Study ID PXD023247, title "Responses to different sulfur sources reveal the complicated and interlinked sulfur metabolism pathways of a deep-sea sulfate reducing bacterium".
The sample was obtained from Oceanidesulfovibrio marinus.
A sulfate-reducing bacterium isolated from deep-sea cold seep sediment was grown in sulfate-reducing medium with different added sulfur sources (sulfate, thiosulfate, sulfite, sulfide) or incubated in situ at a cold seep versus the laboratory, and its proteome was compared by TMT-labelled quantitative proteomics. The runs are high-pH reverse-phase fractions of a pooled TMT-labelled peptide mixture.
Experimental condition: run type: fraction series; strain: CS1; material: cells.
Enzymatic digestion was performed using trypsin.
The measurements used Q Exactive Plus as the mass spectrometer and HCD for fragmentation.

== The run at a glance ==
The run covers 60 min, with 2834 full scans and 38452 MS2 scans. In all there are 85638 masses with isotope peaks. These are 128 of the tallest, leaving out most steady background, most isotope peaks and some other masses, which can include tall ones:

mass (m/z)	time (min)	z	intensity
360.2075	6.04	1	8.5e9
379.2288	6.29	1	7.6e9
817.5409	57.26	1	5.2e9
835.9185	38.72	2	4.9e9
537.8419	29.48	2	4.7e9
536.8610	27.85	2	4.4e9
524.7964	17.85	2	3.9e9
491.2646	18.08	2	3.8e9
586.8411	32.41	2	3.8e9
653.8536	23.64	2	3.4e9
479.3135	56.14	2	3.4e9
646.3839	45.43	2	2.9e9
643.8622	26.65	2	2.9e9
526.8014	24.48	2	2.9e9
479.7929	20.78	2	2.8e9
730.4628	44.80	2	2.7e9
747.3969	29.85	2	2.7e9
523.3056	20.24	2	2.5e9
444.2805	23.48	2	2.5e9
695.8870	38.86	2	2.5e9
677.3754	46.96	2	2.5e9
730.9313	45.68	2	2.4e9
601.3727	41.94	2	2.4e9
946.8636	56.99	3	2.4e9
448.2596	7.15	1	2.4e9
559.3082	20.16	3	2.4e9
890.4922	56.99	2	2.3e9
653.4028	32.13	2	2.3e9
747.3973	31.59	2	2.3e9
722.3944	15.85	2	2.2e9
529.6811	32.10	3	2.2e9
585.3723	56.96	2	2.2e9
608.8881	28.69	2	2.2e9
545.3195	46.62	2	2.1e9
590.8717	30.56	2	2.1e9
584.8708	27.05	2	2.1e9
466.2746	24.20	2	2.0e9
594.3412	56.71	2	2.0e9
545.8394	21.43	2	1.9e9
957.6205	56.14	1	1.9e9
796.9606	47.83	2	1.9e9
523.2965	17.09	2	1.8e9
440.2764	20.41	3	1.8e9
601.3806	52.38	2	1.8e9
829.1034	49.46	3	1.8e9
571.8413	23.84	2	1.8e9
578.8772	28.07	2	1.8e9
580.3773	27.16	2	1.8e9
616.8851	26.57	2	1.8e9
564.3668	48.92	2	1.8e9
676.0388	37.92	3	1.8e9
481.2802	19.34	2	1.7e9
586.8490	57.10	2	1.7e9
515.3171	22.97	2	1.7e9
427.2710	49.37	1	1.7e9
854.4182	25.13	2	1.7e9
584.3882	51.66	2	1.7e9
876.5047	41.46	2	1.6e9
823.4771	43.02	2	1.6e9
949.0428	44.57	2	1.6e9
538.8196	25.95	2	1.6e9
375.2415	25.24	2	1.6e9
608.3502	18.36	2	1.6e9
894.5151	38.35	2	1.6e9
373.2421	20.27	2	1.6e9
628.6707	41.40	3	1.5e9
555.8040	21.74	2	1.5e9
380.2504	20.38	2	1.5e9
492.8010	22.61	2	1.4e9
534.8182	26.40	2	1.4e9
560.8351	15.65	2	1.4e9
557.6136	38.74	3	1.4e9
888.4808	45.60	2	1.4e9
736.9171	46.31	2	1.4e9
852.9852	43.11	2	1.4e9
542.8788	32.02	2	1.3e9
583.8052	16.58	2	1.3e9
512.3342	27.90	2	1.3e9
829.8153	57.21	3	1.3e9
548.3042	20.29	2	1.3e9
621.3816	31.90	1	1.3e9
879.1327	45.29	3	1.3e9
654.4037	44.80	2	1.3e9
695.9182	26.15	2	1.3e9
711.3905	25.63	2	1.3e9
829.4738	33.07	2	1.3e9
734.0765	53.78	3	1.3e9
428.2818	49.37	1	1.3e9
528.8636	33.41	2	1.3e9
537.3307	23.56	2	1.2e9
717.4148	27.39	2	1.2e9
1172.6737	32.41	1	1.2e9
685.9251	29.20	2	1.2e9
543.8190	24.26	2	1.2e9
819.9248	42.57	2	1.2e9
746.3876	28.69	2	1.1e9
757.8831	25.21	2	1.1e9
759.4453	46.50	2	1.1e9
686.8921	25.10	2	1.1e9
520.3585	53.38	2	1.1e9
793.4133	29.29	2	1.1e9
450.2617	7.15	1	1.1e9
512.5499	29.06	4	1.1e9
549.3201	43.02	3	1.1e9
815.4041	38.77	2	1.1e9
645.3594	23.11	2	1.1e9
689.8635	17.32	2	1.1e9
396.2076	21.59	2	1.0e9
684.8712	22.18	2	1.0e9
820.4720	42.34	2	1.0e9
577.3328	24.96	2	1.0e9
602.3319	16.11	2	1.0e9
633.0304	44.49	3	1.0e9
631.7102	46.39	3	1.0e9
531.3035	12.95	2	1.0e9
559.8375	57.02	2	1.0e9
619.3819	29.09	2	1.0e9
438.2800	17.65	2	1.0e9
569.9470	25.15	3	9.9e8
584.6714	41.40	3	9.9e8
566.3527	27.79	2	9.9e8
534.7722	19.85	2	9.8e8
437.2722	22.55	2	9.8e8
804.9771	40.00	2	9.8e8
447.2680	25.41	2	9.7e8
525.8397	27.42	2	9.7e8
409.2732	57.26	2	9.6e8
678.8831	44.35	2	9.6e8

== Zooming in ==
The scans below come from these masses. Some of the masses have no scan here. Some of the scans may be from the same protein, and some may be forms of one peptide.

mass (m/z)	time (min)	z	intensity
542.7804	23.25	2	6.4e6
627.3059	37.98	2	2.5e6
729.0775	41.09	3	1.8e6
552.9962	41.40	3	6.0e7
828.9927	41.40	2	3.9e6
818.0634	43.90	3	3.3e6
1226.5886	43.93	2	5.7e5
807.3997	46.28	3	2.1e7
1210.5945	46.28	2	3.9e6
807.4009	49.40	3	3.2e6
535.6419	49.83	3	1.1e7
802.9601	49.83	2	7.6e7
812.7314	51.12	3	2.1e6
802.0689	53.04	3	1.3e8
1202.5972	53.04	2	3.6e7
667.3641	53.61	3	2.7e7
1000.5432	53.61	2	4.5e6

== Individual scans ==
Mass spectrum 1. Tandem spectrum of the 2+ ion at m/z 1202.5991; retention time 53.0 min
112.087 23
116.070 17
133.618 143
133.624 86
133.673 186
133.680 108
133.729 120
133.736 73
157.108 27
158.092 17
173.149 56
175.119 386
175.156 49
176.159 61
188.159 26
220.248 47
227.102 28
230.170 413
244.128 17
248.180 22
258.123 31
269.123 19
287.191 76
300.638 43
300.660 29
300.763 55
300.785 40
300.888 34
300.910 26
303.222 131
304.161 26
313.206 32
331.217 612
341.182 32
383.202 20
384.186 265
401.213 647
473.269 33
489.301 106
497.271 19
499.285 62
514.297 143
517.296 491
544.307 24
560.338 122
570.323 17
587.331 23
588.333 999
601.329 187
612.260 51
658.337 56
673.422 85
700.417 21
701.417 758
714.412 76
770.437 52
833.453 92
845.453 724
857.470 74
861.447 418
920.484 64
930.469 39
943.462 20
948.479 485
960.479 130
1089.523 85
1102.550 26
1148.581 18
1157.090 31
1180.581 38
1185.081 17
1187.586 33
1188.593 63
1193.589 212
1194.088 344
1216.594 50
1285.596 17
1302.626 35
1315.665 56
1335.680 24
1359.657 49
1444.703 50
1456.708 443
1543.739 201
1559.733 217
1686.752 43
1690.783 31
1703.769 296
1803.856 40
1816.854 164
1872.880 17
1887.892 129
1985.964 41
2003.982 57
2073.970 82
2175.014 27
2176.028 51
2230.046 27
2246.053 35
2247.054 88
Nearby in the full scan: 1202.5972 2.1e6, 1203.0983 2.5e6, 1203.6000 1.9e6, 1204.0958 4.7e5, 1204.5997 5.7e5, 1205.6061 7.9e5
Ranking:
- [TMT6plex]-TWAIC[Carbamidomethyl]SPGNVEDMLSLPER: firm, 99%
Source protein: Carbohydrate kinase family protein (DQK91_09390, A0A6P1ZHZ5)
Peaks accounted for: 588.333 [b3], 701.417 [b4], 845.453 [y7], 401.213 [y3], 331.217 [b1], 517.296 [b2], 948.479 [b6], 1456.708 [y13], 861.447 [b5], 230.170 [cleaved tag], 175.119 [y1], 1194.088 [precursor-NH3++], 1703.769 [y15], 384.186 [y3-NH3], 1559.733 [b12], 1193.589 [precursor-H2O++], 1543.739 [y14], 601.329 [y5], 1816.854 [y16], 514.297 [y4], 303.222 [a1], 960.479 [y8], 1887.892 [y17], 560.338 [a3], 489.301 [a2], 833.453 [a5], 673.422 [a4], 1089.523 [y9], 2073.970 [y18], 714.412 [y6], 920.484 [a6], 1188.593 [y10], 499.285 [b2-H2O], 2003.982 [b16], 1315.665 [b10], 612.260 [internal PGNVED], 1216.594 [b9], 1444.703 [b11], 1359.657 [y12], 1686.752 [y15-NH3], 1985.964 [b16-H2O], 1803.856 [b14], 930.469 [b6-H2O], 1302.626 [y11], 258.123 [internal WA], 1690.783 [b13], 227.102 [internal PE], 157.108 [y1-H2O], 1102.550 [b8], 304.161 [y2], 112.087 [imm R-NH3], 943.462 [y8-NH3], 383.202 [y3-H2O], 497.271 [y4-NH3], 269.123 [internal PGN], 570.323 [b3-H2O], 1872.880 [b15-H2O], 1285.596 [y11-NH3], 158.092 [y1-NH3]

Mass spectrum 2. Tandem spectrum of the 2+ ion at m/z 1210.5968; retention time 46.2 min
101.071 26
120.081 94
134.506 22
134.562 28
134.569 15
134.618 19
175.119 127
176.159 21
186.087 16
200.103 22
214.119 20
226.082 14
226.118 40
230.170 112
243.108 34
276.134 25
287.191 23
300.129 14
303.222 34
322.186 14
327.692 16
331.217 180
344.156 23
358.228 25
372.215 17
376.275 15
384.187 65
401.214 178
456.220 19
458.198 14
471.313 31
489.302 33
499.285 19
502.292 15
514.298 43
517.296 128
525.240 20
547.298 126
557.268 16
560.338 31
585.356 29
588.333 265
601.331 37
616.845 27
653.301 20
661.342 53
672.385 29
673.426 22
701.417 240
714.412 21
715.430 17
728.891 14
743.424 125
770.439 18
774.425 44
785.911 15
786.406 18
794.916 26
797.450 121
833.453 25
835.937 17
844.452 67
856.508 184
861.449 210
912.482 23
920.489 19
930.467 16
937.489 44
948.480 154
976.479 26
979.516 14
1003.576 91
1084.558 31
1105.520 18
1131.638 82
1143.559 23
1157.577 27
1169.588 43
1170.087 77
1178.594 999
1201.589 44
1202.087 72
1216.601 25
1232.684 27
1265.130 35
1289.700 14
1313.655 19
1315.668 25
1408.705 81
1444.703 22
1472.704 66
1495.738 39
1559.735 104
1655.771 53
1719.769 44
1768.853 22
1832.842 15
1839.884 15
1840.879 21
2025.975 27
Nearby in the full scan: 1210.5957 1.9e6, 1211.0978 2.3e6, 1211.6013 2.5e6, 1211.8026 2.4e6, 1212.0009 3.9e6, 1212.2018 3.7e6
Relative to scan 1, this peptide measures about 16.00 Da heavier. Recurring here: that scan's b10, b11, b12, y1, y3, y4, y5 and y6. Shifted by that mass: scan 1's y8 to 976.479, y9 to 1105.520, y13 to 1472.704, y15 to 1719.769, y16 to 1832.842.
Ranking:
- [TMT6plex]-TWAIC[Carbamidomethyl]SPGNVEDM[Oxidation]LSLPER: firm, 99%
Source protein: Carbohydrate kinase family protein (DQK91_09390, A0A6P1ZHZ5)
Peaks accounted for: 1178.594 [precursor-CH4SO++], 588.333 [b3], 701.417 [b4], 861.449 [b5], 331.217 [b1], 401.214 [y3], 948.480 [b6], 517.296 [b2], 175.119 [y1], 797.450 [y7-CH4SO], 230.170 [cleaved tag], 1559.735 [b12], 1408.705 [y13-CH4SO], 1202.087 [precursor-NH3++], 1472.704 [y13], 384.187 [y3-NH3], 1655.771 [y15-CH4SO], 1201.589 [precursor-H2O++], 1719.769 [y15], 514.298 [y4], 1495.738 [y14-CH4SO], 601.331 [y5], 303.222 [a1], 489.302 [a2], 560.338 [a3], 2025.975 [y18-CH4SO], 976.479 [y8], 1315.668 [b10], 833.453 [a5], 1216.601 [b9], 912.482 [y8-CH4SO], 1444.703 [b11], 1768.853 [y16-CH4SO], 673.426 [a4], 714.412 [y6], 1840.879 [y17-CH4SO iso1], 499.285 [b2-H2O], 920.489 [a6], 1105.520 [y9], 930.467 [b6-H2O], 1839.884 [y17-CH4SO], 1832.842 [y16]

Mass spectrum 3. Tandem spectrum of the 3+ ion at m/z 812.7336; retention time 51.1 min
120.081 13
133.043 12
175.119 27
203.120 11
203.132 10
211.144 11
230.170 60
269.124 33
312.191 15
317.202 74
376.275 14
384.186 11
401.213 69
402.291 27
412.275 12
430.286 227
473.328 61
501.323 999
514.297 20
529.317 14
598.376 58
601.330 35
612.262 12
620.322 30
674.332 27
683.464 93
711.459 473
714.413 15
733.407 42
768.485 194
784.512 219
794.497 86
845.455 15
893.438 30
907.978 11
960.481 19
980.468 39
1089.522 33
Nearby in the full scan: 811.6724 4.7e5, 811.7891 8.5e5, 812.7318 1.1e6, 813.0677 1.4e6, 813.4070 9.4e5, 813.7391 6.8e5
Ranking:
- [TMT6plex]-TW[Dioxidation]AIC[Carbamidomethyl]SPGNVEDMLSLPER: tentative, 40%
Source protein: Carbohydrate kinase family protein (DQK91_09390, A0A6P1ZHZ5), if the peptide is right
Peaks accounted for: 401.213 [y3], 230.170 [cleaved tag], 733.407 [b4], 980.468 [b6], 601.330 [y5], 1089.522 [y9], 893.438 [b5], 620.322 [b3], 175.119 [y1], 514.297 [y4], 960.481 [y8], 845.455 [y7], 714.413 [y6], 133.043 [imm C(cam)], 384.186 [y3-NH3]

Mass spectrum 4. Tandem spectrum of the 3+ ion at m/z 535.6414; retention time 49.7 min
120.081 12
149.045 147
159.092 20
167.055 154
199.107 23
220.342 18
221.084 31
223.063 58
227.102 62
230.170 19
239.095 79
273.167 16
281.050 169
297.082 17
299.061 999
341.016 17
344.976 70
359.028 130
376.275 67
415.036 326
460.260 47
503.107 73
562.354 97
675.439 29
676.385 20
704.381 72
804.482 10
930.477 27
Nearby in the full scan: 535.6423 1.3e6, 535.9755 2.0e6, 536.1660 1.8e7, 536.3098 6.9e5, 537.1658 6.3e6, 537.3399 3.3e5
Ranking:
- [TMT6plex]-ETPFPEIWK[TMT6plex]: good, 90%
Source protein: Heme b synthase (ahbD, A0A6P1ZKC5)
Peaks accounted for: 562.354 [y2], 704.381 [b4], 376.275 [y1], 460.260 [b2], 675.439 [y3], 930.477 [b6], 159.092 [imm W], 676.385 [a4], 230.170 [cleaved tag], 273.167 [y2-NH3++], 120.081 [imm F], 804.482 [y4]

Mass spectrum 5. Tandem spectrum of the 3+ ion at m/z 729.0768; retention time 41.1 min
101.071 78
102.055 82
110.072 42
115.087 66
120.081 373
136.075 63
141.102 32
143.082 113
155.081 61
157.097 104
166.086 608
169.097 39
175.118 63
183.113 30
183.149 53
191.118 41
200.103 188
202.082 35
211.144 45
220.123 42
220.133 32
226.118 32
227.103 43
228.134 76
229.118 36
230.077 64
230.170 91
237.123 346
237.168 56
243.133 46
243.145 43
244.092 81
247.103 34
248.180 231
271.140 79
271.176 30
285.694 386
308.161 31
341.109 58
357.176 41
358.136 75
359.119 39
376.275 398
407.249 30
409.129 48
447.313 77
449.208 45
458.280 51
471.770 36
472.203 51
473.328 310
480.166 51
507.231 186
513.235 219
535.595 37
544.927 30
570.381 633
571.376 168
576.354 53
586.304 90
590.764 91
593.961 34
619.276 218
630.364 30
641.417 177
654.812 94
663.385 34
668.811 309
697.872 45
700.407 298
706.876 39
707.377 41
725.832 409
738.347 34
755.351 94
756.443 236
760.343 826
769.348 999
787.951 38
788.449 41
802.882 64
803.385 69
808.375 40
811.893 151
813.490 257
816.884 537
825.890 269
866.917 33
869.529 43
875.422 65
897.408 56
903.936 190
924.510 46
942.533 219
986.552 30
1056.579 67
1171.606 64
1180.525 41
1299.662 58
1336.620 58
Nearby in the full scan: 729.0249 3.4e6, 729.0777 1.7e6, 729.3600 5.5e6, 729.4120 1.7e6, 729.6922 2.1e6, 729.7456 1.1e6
Ranking: unidentified

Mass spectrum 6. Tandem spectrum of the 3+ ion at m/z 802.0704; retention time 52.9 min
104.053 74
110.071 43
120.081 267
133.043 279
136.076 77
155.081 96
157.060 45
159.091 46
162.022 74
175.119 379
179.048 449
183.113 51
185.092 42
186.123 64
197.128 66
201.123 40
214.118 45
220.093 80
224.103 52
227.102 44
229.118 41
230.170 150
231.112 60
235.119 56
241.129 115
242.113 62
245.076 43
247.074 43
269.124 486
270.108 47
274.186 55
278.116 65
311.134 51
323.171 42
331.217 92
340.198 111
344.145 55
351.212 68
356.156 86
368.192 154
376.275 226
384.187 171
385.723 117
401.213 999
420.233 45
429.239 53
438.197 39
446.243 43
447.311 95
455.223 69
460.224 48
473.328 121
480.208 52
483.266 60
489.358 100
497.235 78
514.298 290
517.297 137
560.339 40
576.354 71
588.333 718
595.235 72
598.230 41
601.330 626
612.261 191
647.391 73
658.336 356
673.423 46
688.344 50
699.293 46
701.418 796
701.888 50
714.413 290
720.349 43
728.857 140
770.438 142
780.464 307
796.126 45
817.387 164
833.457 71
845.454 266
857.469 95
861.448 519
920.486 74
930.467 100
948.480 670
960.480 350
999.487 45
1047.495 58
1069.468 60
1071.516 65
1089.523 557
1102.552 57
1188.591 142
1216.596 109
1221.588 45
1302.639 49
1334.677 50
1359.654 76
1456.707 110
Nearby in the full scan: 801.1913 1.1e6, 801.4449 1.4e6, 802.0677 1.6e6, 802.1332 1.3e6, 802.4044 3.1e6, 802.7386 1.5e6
Same neutral mass as scan 1, in a different charge state and at about the same time. Recurring here: scan 1's y6, y7, y8, y9, y10, y11, y12 and y13.
Ranking:
- [TMT6plex]-TWAIC[Carbamidomethyl]SPGNVEDMLSLPER: firm, 99%
Source protein: Carbohydrate kinase family protein (DQK91_09390, A0A6P1ZHZ5)
Peaks accounted for: 401.213 [y3], 701.418 [b4], 588.333 [b3], 948.480 [b6], 601.330 [y5], 1089.523 [y9], 861.448 [b5], 269.124 [internal PGN], 175.119 [y1], 960.480 [y8], 514.298 [y4], 714.413 [y6], 133.043 [imm C(cam)], 845.454 [y7], 612.261 [internal PGNVED], 384.187 [y3-NH3], 368.192 [internal PGNV], 230.170 [cleaved tag], 1188.591 [y10], 728.857 [y13++], 517.297 [b2], 1456.707 [y13], 1216.596 [b9], 930.467 [b6-H2O], 155.081 [internal PG], 331.217 [b1], 356.156 [internal SPGN], 497.235 [internal PGNVE], 1359.654 [y12], 104.053 [imm M], 920.486 [a6], 833.457 [a5], 1071.516 [y9-H2O], 186.123 [internal NV-CO], 242.113 [internal SPG], 1102.552 [b8], 344.145 [internal VED], 224.103 [internal SPG-H2O], 183.113 [internal LS-H2O], 1302.639 [y11], 159.091 [imm W], 673.423 [a4], 214.118 [internal NV], 227.102 [internal PE], 720.349 [y13-NH3++], 247.074 [internal DM], 245.076 [internal ED], 185.092 [internal SP], 229.118 [internal VE], 560.339 [a3], 201.123 [internal LS]

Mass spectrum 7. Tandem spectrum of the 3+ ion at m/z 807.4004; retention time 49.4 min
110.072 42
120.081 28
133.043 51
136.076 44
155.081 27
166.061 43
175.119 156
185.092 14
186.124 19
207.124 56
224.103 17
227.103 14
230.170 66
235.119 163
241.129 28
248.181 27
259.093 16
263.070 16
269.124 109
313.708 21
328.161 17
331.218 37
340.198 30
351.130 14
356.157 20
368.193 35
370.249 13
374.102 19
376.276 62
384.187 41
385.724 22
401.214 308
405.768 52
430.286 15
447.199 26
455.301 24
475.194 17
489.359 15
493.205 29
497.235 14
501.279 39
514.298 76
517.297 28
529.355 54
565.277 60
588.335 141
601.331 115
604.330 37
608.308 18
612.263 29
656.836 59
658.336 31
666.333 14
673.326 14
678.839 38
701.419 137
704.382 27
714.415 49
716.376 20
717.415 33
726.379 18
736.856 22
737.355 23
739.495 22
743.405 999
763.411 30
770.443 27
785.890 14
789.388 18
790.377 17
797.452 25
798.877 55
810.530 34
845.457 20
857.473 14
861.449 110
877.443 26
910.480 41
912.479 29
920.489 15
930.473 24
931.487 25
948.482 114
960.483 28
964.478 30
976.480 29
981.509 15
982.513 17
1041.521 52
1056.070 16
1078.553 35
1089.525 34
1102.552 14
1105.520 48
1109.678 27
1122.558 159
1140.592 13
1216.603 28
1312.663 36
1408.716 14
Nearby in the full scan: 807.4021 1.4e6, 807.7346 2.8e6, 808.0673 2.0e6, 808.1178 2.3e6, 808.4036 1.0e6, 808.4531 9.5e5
The same neutral mass as scan 2, in a different charge state, but 3 min later. Shared peaks include scan 2's b9, y1, y3, y4, y5, y6, y8 and y9.
Ranking:
- [TMT6plex]-TWAIC[Carbamidomethyl]SPGNVEDM[Oxidation]LSLPER: firm, 99%
Source protein: Carbohydrate kinase family protein (DQK91_09390, A0A6P1ZHZ5)
Peaks accounted for: 401.214 [y3], 175.119 [y1], 588.335 [b3], 701.419 [b4], 601.331 [y5], 948.482 [b6], 861.449 [b5], 269.124 [internal PGN], 514.298 [y4], 230.170 [cleaved tag], 1041.521 [y9-CH4SO], 133.043 [imm C(cam)], 714.415 [y6], 1105.520 [y9], 384.187 [y3-NH3], 331.218 [b1], 368.193 [internal PGNV], 612.263 [internal PGNVED], 912.479 [y8-CH4SO], 976.480 [y8], 517.297 [b2], 1216.603 [b9], 797.452 [y7-CH4SO], 930.473 [b6-H2O], 737.355 [y13++ iso1], 736.856 [y13++], 356.157 [internal SPGN], 920.489 [a6], 1408.716 [y13-CH4SO], 1102.552 [b8], 497.235 [internal PGNVE], 1140.592 [y10-CH4SO]

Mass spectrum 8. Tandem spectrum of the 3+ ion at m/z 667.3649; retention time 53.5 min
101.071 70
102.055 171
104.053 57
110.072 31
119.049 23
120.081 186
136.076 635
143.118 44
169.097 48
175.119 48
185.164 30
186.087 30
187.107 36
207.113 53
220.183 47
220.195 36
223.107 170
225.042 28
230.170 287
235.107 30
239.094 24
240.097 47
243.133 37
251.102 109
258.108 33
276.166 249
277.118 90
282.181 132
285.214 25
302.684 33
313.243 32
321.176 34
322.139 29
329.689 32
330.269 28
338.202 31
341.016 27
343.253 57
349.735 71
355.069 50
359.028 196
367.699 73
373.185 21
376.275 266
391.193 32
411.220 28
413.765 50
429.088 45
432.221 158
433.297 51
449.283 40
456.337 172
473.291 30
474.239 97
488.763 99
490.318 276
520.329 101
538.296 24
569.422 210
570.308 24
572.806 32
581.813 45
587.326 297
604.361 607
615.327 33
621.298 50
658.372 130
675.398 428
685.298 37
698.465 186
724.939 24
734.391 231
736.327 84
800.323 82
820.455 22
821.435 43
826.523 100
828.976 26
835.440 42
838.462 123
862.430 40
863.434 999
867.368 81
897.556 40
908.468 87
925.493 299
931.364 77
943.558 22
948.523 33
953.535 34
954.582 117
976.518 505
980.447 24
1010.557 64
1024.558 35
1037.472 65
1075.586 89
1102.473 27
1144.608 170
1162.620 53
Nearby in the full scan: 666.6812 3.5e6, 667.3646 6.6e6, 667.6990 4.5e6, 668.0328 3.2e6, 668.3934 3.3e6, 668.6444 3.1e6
Ranking:
- [TMT6plex]-EDIFELVSYANNK[TMT6plex]: firm, 99%
Source protein: Heme b synthase (ahbD, A0A6P1ZKC5)
Peaks accounted for: 863.434 [b5], 136.076 [imm Y], 604.361 [y3], 976.518 [b6], 675.398 [y4], 925.493 [y6], 587.326 [b3], 230.170 [cleaved tag], 490.318 [y2], 376.275 [y1], 734.391 [b4], 120.081 [imm F], 102.055 [imm E], 223.107 [internal SY-CO], 1144.608 [b8-H2O], 658.372 [y4-NH3], 838.462 [y5], 251.102 [internal SY], 474.239 [b2], 277.118 [internal FE], 1075.586 [b7], 908.468 [y6-NH3], 1162.620 [b8], 207.113 [internal YA-CO], 169.097 [internal VS-H2O], 821.435 [y12++], 835.440 [a5], 243.133 [internal EL], 187.107 [internal VS], 1024.558 [y7], 302.684 [y3++], 948.523 [a6], 329.689 [y4-NH3++], 338.202 [y4++], 473.291 [y2-NH3], 186.087 [internal AN], 235.107 [internal YA], 322.139 [internal SYA], 411.220 [y5-NH3++]

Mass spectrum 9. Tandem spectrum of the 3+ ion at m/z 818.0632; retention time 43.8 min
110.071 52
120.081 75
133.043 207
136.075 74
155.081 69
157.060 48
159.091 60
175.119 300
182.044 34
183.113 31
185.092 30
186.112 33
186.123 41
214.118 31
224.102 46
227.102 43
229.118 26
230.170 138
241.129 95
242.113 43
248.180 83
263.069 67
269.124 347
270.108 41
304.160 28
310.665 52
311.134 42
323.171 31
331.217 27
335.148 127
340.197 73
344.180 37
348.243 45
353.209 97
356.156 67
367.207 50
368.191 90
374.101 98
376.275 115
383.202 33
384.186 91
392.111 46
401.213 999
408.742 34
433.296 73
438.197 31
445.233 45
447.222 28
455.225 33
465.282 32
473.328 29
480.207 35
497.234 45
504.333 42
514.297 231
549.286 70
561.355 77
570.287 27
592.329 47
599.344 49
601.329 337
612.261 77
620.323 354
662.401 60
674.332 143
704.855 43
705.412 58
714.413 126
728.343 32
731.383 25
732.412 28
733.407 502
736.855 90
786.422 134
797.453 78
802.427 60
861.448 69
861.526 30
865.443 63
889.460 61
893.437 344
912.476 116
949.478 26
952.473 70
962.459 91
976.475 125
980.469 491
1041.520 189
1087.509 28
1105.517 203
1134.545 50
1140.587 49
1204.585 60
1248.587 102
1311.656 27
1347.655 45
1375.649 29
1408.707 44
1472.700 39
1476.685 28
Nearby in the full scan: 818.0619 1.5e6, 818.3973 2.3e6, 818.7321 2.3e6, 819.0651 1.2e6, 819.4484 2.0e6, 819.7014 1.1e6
Compared with scan 7, this peptide measures about 31.99 Da heavier. The peaks in common include scan 7's y1, y3, y4, y5, y6, y8, y9 and y13++. Shifted by that mass: scan 7's b2 to 549.286, b3 to 620.323, b4 to 733.407, b5 to 893.437, b6 to 980.469.
Ranking:
- [TMT6plex]-TW[Dioxidation]AIC[Carbamidomethyl]SPGNVEDM[Oxidation]LSLPER: good, 90%
Source protein: Carbohydrate kinase family protein (DQK91_09390, A0A6P1ZHZ5)
Peaks accounted for: 401.213 [y3], 733.407 [b4], 980.469 [b6], 620.323 [b3], 269.124 [internal PGN], 893.437 [b5], 601.329 [y5], 175.119 [y1], 514.297 [y4], 133.043 [imm C(cam)], 1105.517 [y9], 1041.520 [y9-CH4SO], 230.170 [cleaved tag], 714.413 [y6], 976.475 [y8], 912.476 [y8-CH4SO], 1248.587 [b9], 374.101 [internal EDM[Oxidation]-H2O], 962.459 [b6-H2O], 384.186 [y3-NH3], 368.191 [internal PGNV], 736.855 [y13++], 797.453 [y7-CH4SO], 612.261 [internal PGNVED], 952.473 [a6], 549.286 [b2], 861.448 [y7], 155.081 [internal PG], 356.156 [internal SPGN], 263.069 [internal DM[Oxidation]], 865.443 [a5], 159.091 [imm W], 1204.585 [y10], 705.412 [a4], 1134.545 [b8], 1140.587 [y10-CH4SO], 592.329 [a3], 392.111 [internal EDM[Oxidation]], 224.102 [internal SPG-H2O], 1347.655 [b10], 497.234 [internal PGNVE], 1408.707 [y13-CH4SO], 242.113 [internal SPG], 704.855 [y13-CH4SO++], 227.102 [internal PE], 186.123 [internal NV-CO], 1472.700 [y13], 383.202 [y3-H2O], 728.343 [y13-NH3++], 214.118 [internal NV], 185.092 [internal SP], 1375.649 [y12], 304.160 [y2], 1476.685 [b11], 1087.509 [y9-H2O], 331.217 [b1], 1311.656 [y12-CH4SO], 229.118 [internal VE]

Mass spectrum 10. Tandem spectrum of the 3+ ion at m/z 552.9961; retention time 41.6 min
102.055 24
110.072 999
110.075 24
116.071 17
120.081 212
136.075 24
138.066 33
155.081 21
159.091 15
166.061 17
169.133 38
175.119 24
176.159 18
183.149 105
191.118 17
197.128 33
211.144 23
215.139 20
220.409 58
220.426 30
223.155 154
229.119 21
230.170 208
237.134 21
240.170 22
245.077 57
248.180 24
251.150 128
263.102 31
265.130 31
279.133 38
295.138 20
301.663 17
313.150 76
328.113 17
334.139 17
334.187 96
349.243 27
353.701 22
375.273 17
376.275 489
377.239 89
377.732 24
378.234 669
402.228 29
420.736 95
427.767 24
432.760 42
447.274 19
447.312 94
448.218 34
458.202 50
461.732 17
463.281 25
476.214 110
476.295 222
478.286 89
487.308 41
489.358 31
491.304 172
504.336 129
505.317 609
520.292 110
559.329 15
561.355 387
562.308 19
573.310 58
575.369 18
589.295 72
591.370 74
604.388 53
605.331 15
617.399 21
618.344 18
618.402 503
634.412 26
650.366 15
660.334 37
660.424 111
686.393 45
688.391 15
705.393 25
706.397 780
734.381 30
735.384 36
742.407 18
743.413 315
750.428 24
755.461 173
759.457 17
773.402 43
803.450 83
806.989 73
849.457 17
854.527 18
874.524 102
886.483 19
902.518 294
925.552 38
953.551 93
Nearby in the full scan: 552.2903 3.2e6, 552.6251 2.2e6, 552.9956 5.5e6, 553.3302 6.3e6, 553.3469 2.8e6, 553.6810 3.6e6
Ranking:
- [TMT6plex]-FTIDPVHIEK[TMT6plex]: firm, 99%
Source protein: Carbohydrate kinase family protein (DQK91_09390, A0A6P1ZHZ5)
Peaks accounted for: 110.072 [imm H], 706.397 [b4], 378.234 [y4++], 505.317 [y2], 618.402 [y3], 376.275 [y1], 902.518 [b6], 476.295 [y6++], 120.081 [imm F], 230.170 [cleaved tag], 755.461 [y4], 223.155 [internal HI-CO], 251.150 [internal HI], 520.292 [b7++], 874.524 [a6], 334.187 [internal PVH], 478.286 [b2], 377.239 [b1], 803.450 [b5], 591.370 [b3], 487.308 [y2-H2O], 169.133 [internal PV-CO], 197.128 [internal PV], 349.243 [a1], 102.055 [imm E], 427.767 [y5++], 237.134 [internal VH], 229.119 [internal ID], 215.139 [internal TI], 447.274 [internal PVHI], 854.527 [y5], 688.391 [b4-H2O]

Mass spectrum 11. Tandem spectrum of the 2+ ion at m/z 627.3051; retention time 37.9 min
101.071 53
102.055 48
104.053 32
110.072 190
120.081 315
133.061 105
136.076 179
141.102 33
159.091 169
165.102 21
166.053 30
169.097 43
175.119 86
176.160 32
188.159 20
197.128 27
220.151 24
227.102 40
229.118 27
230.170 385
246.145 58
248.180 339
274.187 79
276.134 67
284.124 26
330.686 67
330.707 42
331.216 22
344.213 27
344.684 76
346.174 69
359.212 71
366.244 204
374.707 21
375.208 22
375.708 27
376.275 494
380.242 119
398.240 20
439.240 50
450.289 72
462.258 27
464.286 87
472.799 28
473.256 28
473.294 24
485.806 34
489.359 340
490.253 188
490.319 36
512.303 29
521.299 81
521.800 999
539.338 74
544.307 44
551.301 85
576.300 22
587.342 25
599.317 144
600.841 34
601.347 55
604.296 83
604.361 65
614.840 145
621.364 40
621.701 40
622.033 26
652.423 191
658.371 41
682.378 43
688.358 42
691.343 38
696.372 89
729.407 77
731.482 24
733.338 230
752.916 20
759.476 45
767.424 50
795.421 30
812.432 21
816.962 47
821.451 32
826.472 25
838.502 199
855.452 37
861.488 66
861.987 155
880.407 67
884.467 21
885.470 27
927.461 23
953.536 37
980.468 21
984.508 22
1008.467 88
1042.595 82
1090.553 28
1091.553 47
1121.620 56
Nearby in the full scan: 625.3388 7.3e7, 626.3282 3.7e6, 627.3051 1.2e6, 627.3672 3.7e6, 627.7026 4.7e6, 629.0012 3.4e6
Ranking:
- [TMT6plex]-DAGMEFQIN: fair, 75%
Source protein: Heme b synthase (ahbD, A0A6P1ZKC5), if the peptide is right
Peaks accounted for: 230.170 [cleaved tag], 120.081 [imm F], 733.338 [b5], 133.061 [y1], 1008.467 [b7], 604.296 [b4], 880.407 [b6], 246.145 [y2], 101.071 [imm Q], 102.055 [imm E], 104.053 [imm M], 473.256 [b3], 229.118 [y2-NH3], 576.300 [a4], 980.468 [a7]

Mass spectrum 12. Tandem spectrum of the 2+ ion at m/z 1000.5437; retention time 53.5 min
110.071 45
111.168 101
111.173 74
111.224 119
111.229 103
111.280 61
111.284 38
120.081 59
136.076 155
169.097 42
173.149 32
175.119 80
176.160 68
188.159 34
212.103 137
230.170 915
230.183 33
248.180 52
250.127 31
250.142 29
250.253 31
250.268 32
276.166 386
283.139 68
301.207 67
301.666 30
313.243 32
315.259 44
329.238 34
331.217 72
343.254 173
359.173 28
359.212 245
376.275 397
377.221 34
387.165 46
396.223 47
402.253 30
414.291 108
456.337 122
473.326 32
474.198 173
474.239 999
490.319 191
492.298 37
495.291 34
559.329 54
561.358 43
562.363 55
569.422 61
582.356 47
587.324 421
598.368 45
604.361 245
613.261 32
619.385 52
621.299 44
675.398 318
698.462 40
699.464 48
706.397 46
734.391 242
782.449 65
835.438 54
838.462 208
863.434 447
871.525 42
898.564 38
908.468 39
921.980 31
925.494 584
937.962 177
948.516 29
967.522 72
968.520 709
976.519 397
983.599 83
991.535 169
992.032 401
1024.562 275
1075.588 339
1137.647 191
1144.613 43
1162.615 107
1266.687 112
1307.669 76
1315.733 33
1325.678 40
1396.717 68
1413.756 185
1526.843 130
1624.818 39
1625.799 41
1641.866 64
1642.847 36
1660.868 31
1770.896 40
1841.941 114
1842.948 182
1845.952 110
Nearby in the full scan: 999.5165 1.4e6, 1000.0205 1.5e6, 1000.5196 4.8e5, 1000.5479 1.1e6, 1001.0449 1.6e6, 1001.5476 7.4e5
Same neutral mass as scan 8, in a different charge state and at about the same time. Recurring here: that scan's b8, y1, y2, y3, y4, y5, y6 and y7.
Ranking:
- [TMT6plex]-EDIFELVSYANNK[TMT6plex]: firm, 99%
Source protein: Heme b synthase (ahbD, A0A6P1ZKC5)
Peaks accounted for: 474.239 [b2], 230.170 [cleaved tag], 925.494 [y6], 863.434 [b5], 587.324 [b3], 992.032 [precursor-NH3++], 376.275 [y1], 976.519 [b6], 1075.588 [b7], 675.398 [y4], 1024.562 [y7], 359.212 [b1], 604.361 [y3], 734.391 [b4], 838.462 [y5], 490.319 [y2], 1137.647 [y8], 1413.756 [y10], 991.535 [precursor-H2O++], 136.076 [imm Y], 1526.843 [y11], 1266.687 [y9], 1162.615 [b8], 1307.669 [b9-H2O], 331.217 [a1], 1396.717 [b10], 1641.866 [y12], 120.081 [imm F], 559.329 [a3], 835.438 [a5], 706.397 [a4], 1144.613 [b8-H2O], 1325.678 [b9], 1624.818 [b12], 908.468 [y6-NH3]

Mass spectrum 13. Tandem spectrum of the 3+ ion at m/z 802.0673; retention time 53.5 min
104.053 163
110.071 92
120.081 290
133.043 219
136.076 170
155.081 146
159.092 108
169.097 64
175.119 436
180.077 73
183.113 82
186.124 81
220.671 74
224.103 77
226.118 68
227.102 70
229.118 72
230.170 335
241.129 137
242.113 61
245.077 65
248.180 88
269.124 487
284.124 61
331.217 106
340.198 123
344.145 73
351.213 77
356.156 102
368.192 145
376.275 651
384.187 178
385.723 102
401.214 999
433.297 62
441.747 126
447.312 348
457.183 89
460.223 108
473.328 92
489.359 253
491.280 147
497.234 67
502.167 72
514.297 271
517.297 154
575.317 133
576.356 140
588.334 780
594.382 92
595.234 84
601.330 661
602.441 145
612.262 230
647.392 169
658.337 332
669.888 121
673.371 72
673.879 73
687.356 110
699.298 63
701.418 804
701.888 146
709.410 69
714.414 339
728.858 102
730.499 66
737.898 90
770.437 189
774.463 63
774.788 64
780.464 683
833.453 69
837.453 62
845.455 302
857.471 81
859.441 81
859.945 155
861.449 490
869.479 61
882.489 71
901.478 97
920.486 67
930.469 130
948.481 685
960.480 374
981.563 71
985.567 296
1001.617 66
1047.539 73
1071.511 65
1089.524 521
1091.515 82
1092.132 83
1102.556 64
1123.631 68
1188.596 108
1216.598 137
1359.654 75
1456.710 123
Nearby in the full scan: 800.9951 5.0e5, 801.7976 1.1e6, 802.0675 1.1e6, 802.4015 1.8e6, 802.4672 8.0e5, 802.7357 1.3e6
Same neutral mass as scan 1, in a different charge state. Recurring here: scan 1's y5, y6, y7, y8, y9, y10, y12 and y13.
Ranking:
- [TMT6plex]-TWAIC[Carbamidomethyl]SPGNVEDMLSLPER: firm, 99%
Source protein: Carbohydrate kinase family protein (DQK91_09390, A0A6P1ZHZ5)
Peaks accounted for: 401.214 [y3], 701.418 [b4], 588.334 [b3], 948.481 [b6], 601.330 [y5], 1089.524 [y9], 861.449 [b5], 269.124 [internal PGN], 175.119 [y1], 960.480 [y8], 714.414 [y6], 230.170 [cleaved tag], 845.455 [y7], 514.297 [y4], 612.262 [internal PGNVED], 133.043 [imm C(cam)], 384.187 [y3-NH3], 104.053 [imm M], 517.297 [b2], 155.081 [internal PG], 368.192 [internal PGNV], 1216.598 [b9], 930.469 [b6-H2O], 1456.710 [y13], 159.092 [imm W], 1188.596 [y10], 331.217 [b1], 356.156 [internal SPGN], 728.858 [y13++], 224.103 [internal SPG-H2O], 1359.654 [y12], 344.145 [internal VED], 229.118 [internal VE], 227.102 [internal PE], 833.453 [a5], 920.486 [a6], 497.234 [internal PGNVE], 1071.511 [y9-H2O], 245.077 [internal ED], 1102.556 [b8], 242.113 [internal SPG]

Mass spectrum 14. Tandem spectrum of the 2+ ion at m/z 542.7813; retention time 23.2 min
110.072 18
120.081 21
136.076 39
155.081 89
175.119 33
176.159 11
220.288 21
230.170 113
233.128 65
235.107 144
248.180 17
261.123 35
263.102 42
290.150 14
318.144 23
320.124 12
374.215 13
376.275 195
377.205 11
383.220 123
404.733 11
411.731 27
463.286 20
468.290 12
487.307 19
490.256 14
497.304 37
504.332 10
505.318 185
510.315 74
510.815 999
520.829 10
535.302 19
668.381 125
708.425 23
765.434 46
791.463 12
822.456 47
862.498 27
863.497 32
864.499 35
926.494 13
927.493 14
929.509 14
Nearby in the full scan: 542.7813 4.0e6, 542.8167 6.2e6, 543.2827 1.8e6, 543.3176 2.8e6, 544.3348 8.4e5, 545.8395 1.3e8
Ranking:
- DFGPYEK[TMT6plex]: firm, 99%
Source protein: Carbohydrate kinase family protein (DQK91_09390, A0A6P1ZHZ5)
Peaks accounted for: 376.275 [y1], 505.318 [y2], 235.107 [a2], 668.381 [y3], 383.220 [y4++], 230.170 [cleaved tag], 822.456 [y5], 765.434 [y4], 263.102 [b2], 136.076 [imm Y], 411.731 [y5++], 318.144 [internal GPY], 120.081 [imm F], 487.307 [y2-H2O], 374.215 [y4-H2O++], 320.124 [b3]

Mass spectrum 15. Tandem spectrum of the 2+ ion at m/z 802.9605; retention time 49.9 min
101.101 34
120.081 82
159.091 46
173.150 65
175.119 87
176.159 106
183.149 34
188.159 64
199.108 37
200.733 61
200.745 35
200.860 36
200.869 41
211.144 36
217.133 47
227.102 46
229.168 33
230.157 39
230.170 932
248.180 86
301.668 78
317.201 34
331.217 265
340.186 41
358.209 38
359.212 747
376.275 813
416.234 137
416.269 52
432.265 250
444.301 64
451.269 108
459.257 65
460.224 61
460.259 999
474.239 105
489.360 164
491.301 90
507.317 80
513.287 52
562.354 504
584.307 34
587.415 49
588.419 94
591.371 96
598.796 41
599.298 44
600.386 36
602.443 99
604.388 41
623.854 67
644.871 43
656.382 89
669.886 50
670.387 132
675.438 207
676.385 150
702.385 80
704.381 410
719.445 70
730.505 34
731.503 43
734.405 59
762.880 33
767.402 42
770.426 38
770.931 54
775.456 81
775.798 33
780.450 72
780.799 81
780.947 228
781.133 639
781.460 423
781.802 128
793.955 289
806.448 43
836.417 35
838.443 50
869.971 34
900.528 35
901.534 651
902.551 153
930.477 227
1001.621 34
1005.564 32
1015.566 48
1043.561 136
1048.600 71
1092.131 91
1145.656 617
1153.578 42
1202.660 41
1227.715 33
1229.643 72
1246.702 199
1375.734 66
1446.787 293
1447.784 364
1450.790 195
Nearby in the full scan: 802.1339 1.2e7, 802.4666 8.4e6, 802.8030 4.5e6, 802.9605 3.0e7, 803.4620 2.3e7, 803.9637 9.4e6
Same neutral mass as scan 4, at another charge and at about the same time. Recurring here: scan 4's b2, b4, b6, y1, y2 and y3.
Ranking:
- [TMT6plex]-ETPFPEIWK[TMT6plex]: firm, 99%
Source protein: Heme b synthase (ahbD, A0A6P1ZKC5)
Peaks accounted for: 460.259 [b2], 230.170 [cleaved tag], 376.275 [y1], 359.212 [b1], 901.534 [y5], 1145.656 [y7], 562.354 [y2], 704.381 [b4], 793.955 [precursor-H2O++], 331.217 [a1], 432.265 [a2], 930.477 [b6], 675.438 [y3], 1246.702 [y8], 676.385 [a4], 1043.561 [b7], 451.269 [y5++], 120.081 [imm F], 1229.643 [b8], 1048.600 [y6], 623.854 [y8++], 1015.566 [a7], 227.102 [internal PE], 159.091 [imm W], 340.186 [internal PEI], 199.108 [internal TP], 584.307 [internal PFPEI]

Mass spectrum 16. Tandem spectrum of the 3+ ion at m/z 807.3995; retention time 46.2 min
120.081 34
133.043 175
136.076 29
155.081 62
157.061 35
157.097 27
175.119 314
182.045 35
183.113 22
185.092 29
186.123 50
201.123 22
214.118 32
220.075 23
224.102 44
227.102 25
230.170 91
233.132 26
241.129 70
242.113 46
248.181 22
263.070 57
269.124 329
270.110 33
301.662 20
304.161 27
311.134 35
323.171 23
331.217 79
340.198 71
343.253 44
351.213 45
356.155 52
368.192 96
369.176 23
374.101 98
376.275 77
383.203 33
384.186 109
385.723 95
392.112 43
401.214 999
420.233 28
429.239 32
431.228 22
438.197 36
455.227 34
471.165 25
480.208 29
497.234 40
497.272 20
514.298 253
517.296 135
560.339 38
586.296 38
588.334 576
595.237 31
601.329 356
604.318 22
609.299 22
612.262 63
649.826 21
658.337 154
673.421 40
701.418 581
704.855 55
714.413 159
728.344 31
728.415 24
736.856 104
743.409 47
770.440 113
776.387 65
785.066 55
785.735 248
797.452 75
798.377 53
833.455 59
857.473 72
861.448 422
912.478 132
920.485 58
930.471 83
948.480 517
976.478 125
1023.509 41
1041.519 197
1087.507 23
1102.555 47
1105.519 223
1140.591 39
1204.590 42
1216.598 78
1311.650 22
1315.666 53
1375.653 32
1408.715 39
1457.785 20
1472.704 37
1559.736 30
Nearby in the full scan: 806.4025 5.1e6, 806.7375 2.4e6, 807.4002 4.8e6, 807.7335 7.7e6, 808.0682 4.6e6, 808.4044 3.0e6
The same neutral mass as scan 2, at another charge and at about the same time. Recurring here: that scan's y1, y3, y4, y5, y6, y8, y9 and y13.
Ranking:
- [TMT6plex]-TWAIC[Carbamidomethyl]SPGNVEDM[Oxidation]LSLPER: firm, 99%
Source protein: Carbohydrate kinase family protein (DQK91_09390, A0A6P1ZHZ5)
Peaks accounted for: 401.214 [y3], 701.418 [b4], 588.334 [b3], 948.480 [b6], 861.448 [b5], 601.329 [y5], 269.124 [internal PGN], 175.119 [y1], 514.298 [y4], 1105.519 [y9], 1041.519 [y9-CH4SO], 133.043 [imm C(cam)], 714.413 [y6], 517.296 [b2], 912.478 [y8-CH4SO], 976.478 [y8], 384.186 [y3-NH3], 736.856 [y13++], 374.101 [internal EDM[Oxidation]-H2O], 368.192 [internal PGNV], 230.170 [cleaved tag], 930.471 [b6-H2O], 331.217 [b1], 1216.598 [b9], 797.452 [y7-CH4SO], 612.262 [internal PGNVED], 155.081 [internal PG], 833.455 [a5], 920.485 [a6], 263.070 [internal DM[Oxidation]], 704.855 [y13-CH4SO++], 1315.666 [b10], 356.155 [internal SPGN], 186.123 [internal NV-CO], 1102.555 [b8], 242.113 [internal SPG], 224.102 [internal SPG-H2O], 392.112 [internal EDM[Oxidation]], 1204.590 [y10], 497.234 [internal PGNVE], 673.421 [a4], 1408.715 [y13-CH4SO], 1140.591 [y10-CH4SO], 560.339 [a3], 1472.704 [y13], 383.203 [y3-H2O], 214.118 [internal NV], 1375.653 [y12], 728.344 [y13-NH3++], 1559.736 [b12], 185.092 [internal SP], 304.161 [y2], 157.097 [internal SP-CO], 227.102 [internal PE], 1087.507 [y9-H2O], 201.123 [internal LS], 1311.650 [y12-CH4SO], 183.113 [internal LS-H2O], 431.228 [y7++], 497.272 [y4-NH3]

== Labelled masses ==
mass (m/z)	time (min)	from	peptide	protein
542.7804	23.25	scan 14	DFGPYEK[TMT6plex]	Carbohydrate kinase family protein (A0A6P1ZHZ5)
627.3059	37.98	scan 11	[TMT6plex]-DAGMEFQIN (uncertain)	ahbD, if the peptide is right
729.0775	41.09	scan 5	not assigned	-
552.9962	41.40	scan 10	[TMT6plex]-FTIDPVHIEK[TMT6plex]	Carbohydrate kinase family protein (A0A6P1ZHZ5)
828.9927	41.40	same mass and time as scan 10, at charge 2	[TMT6plex]-FTIDPVHIEK[TMT6plex]	Carbohydrate kinase family protein (A0A6P1ZHZ5)
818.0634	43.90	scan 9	[TMT6plex]-TW[Dioxidation]AIC[Carbamidomethyl]SPGNVEDM[Oxidation]LSLPER	Carbohydrate kinase family protein (A0A6P1ZHZ5)
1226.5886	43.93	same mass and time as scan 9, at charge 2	[TMT6plex]-TW[Dioxidation]AIC[Carbamidomethyl]SPGNVEDM[Oxidation]LSLPER	Carbohydrate kinase family protein (A0A6P1ZHZ5)
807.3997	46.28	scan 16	[TMT6plex]-TWAIC[Carbamidomethyl]SPGNVEDM[Oxidation]LSLPER	Carbohydrate kinase family protein (A0A6P1ZHZ5)
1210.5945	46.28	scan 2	[TMT6plex]-TWAIC[Carbamidomethyl]SPGNVEDM[Oxidation]LSLPER	Carbohydrate kinase family protein (A0A6P1ZHZ5)
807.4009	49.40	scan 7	[TMT6plex]-TWAIC[Carbamidomethyl]SPGNVEDM[Oxidation]LSLPER	Carbohydrate kinase family protein (A0A6P1ZHZ5)
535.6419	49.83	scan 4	[TMT6plex]-ETPFPEIWK[TMT6plex]	ahbD
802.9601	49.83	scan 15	[TMT6plex]-ETPFPEIWK[TMT6plex]	ahbD
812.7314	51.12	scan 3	[TMT6plex]-TW[Dioxidation]AIC[Carbamidomethyl]SPGNVEDMLSLPER (only a guess)	Carbohydrate kinase family protein (A0A6P1ZHZ5), if the peptide is right
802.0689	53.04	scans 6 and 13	[TMT6plex]-TWAIC[Carbamidomethyl]SPGNVEDMLSLPER	Carbohydrate kinase family protein (A0A6P1ZHZ5)
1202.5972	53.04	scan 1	[TMT6plex]-TWAIC[Carbamidomethyl]SPGNVEDMLSLPER	Carbohydrate kinase family protein (A0A6P1ZHZ5)
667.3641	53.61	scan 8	[TMT6plex]-EDIFELVSYANNK[TMT6plex]	ahbD
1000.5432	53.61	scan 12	[TMT6plex]-EDIFELVSYANNK[TMT6plex]	ahbD

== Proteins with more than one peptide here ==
- Scans 1, 2, 6, 7, 9, 10, 13, 14 and 16: 3 peptides of Carbohydrate kinase family protein (DQK91_09390, A0A6P1ZHZ5). These scans cover residues 73-79 and 127-155 of its 311 residues. Scan 3 may belong here too.
- Scans 4, 8, 12 and 15: 2 peptides of Heme b synthase (ahbD, A0A6P1ZKC5). These scans cover residues 116-128 and 334-342 of its 402 residues. Scan 11 may belong here too.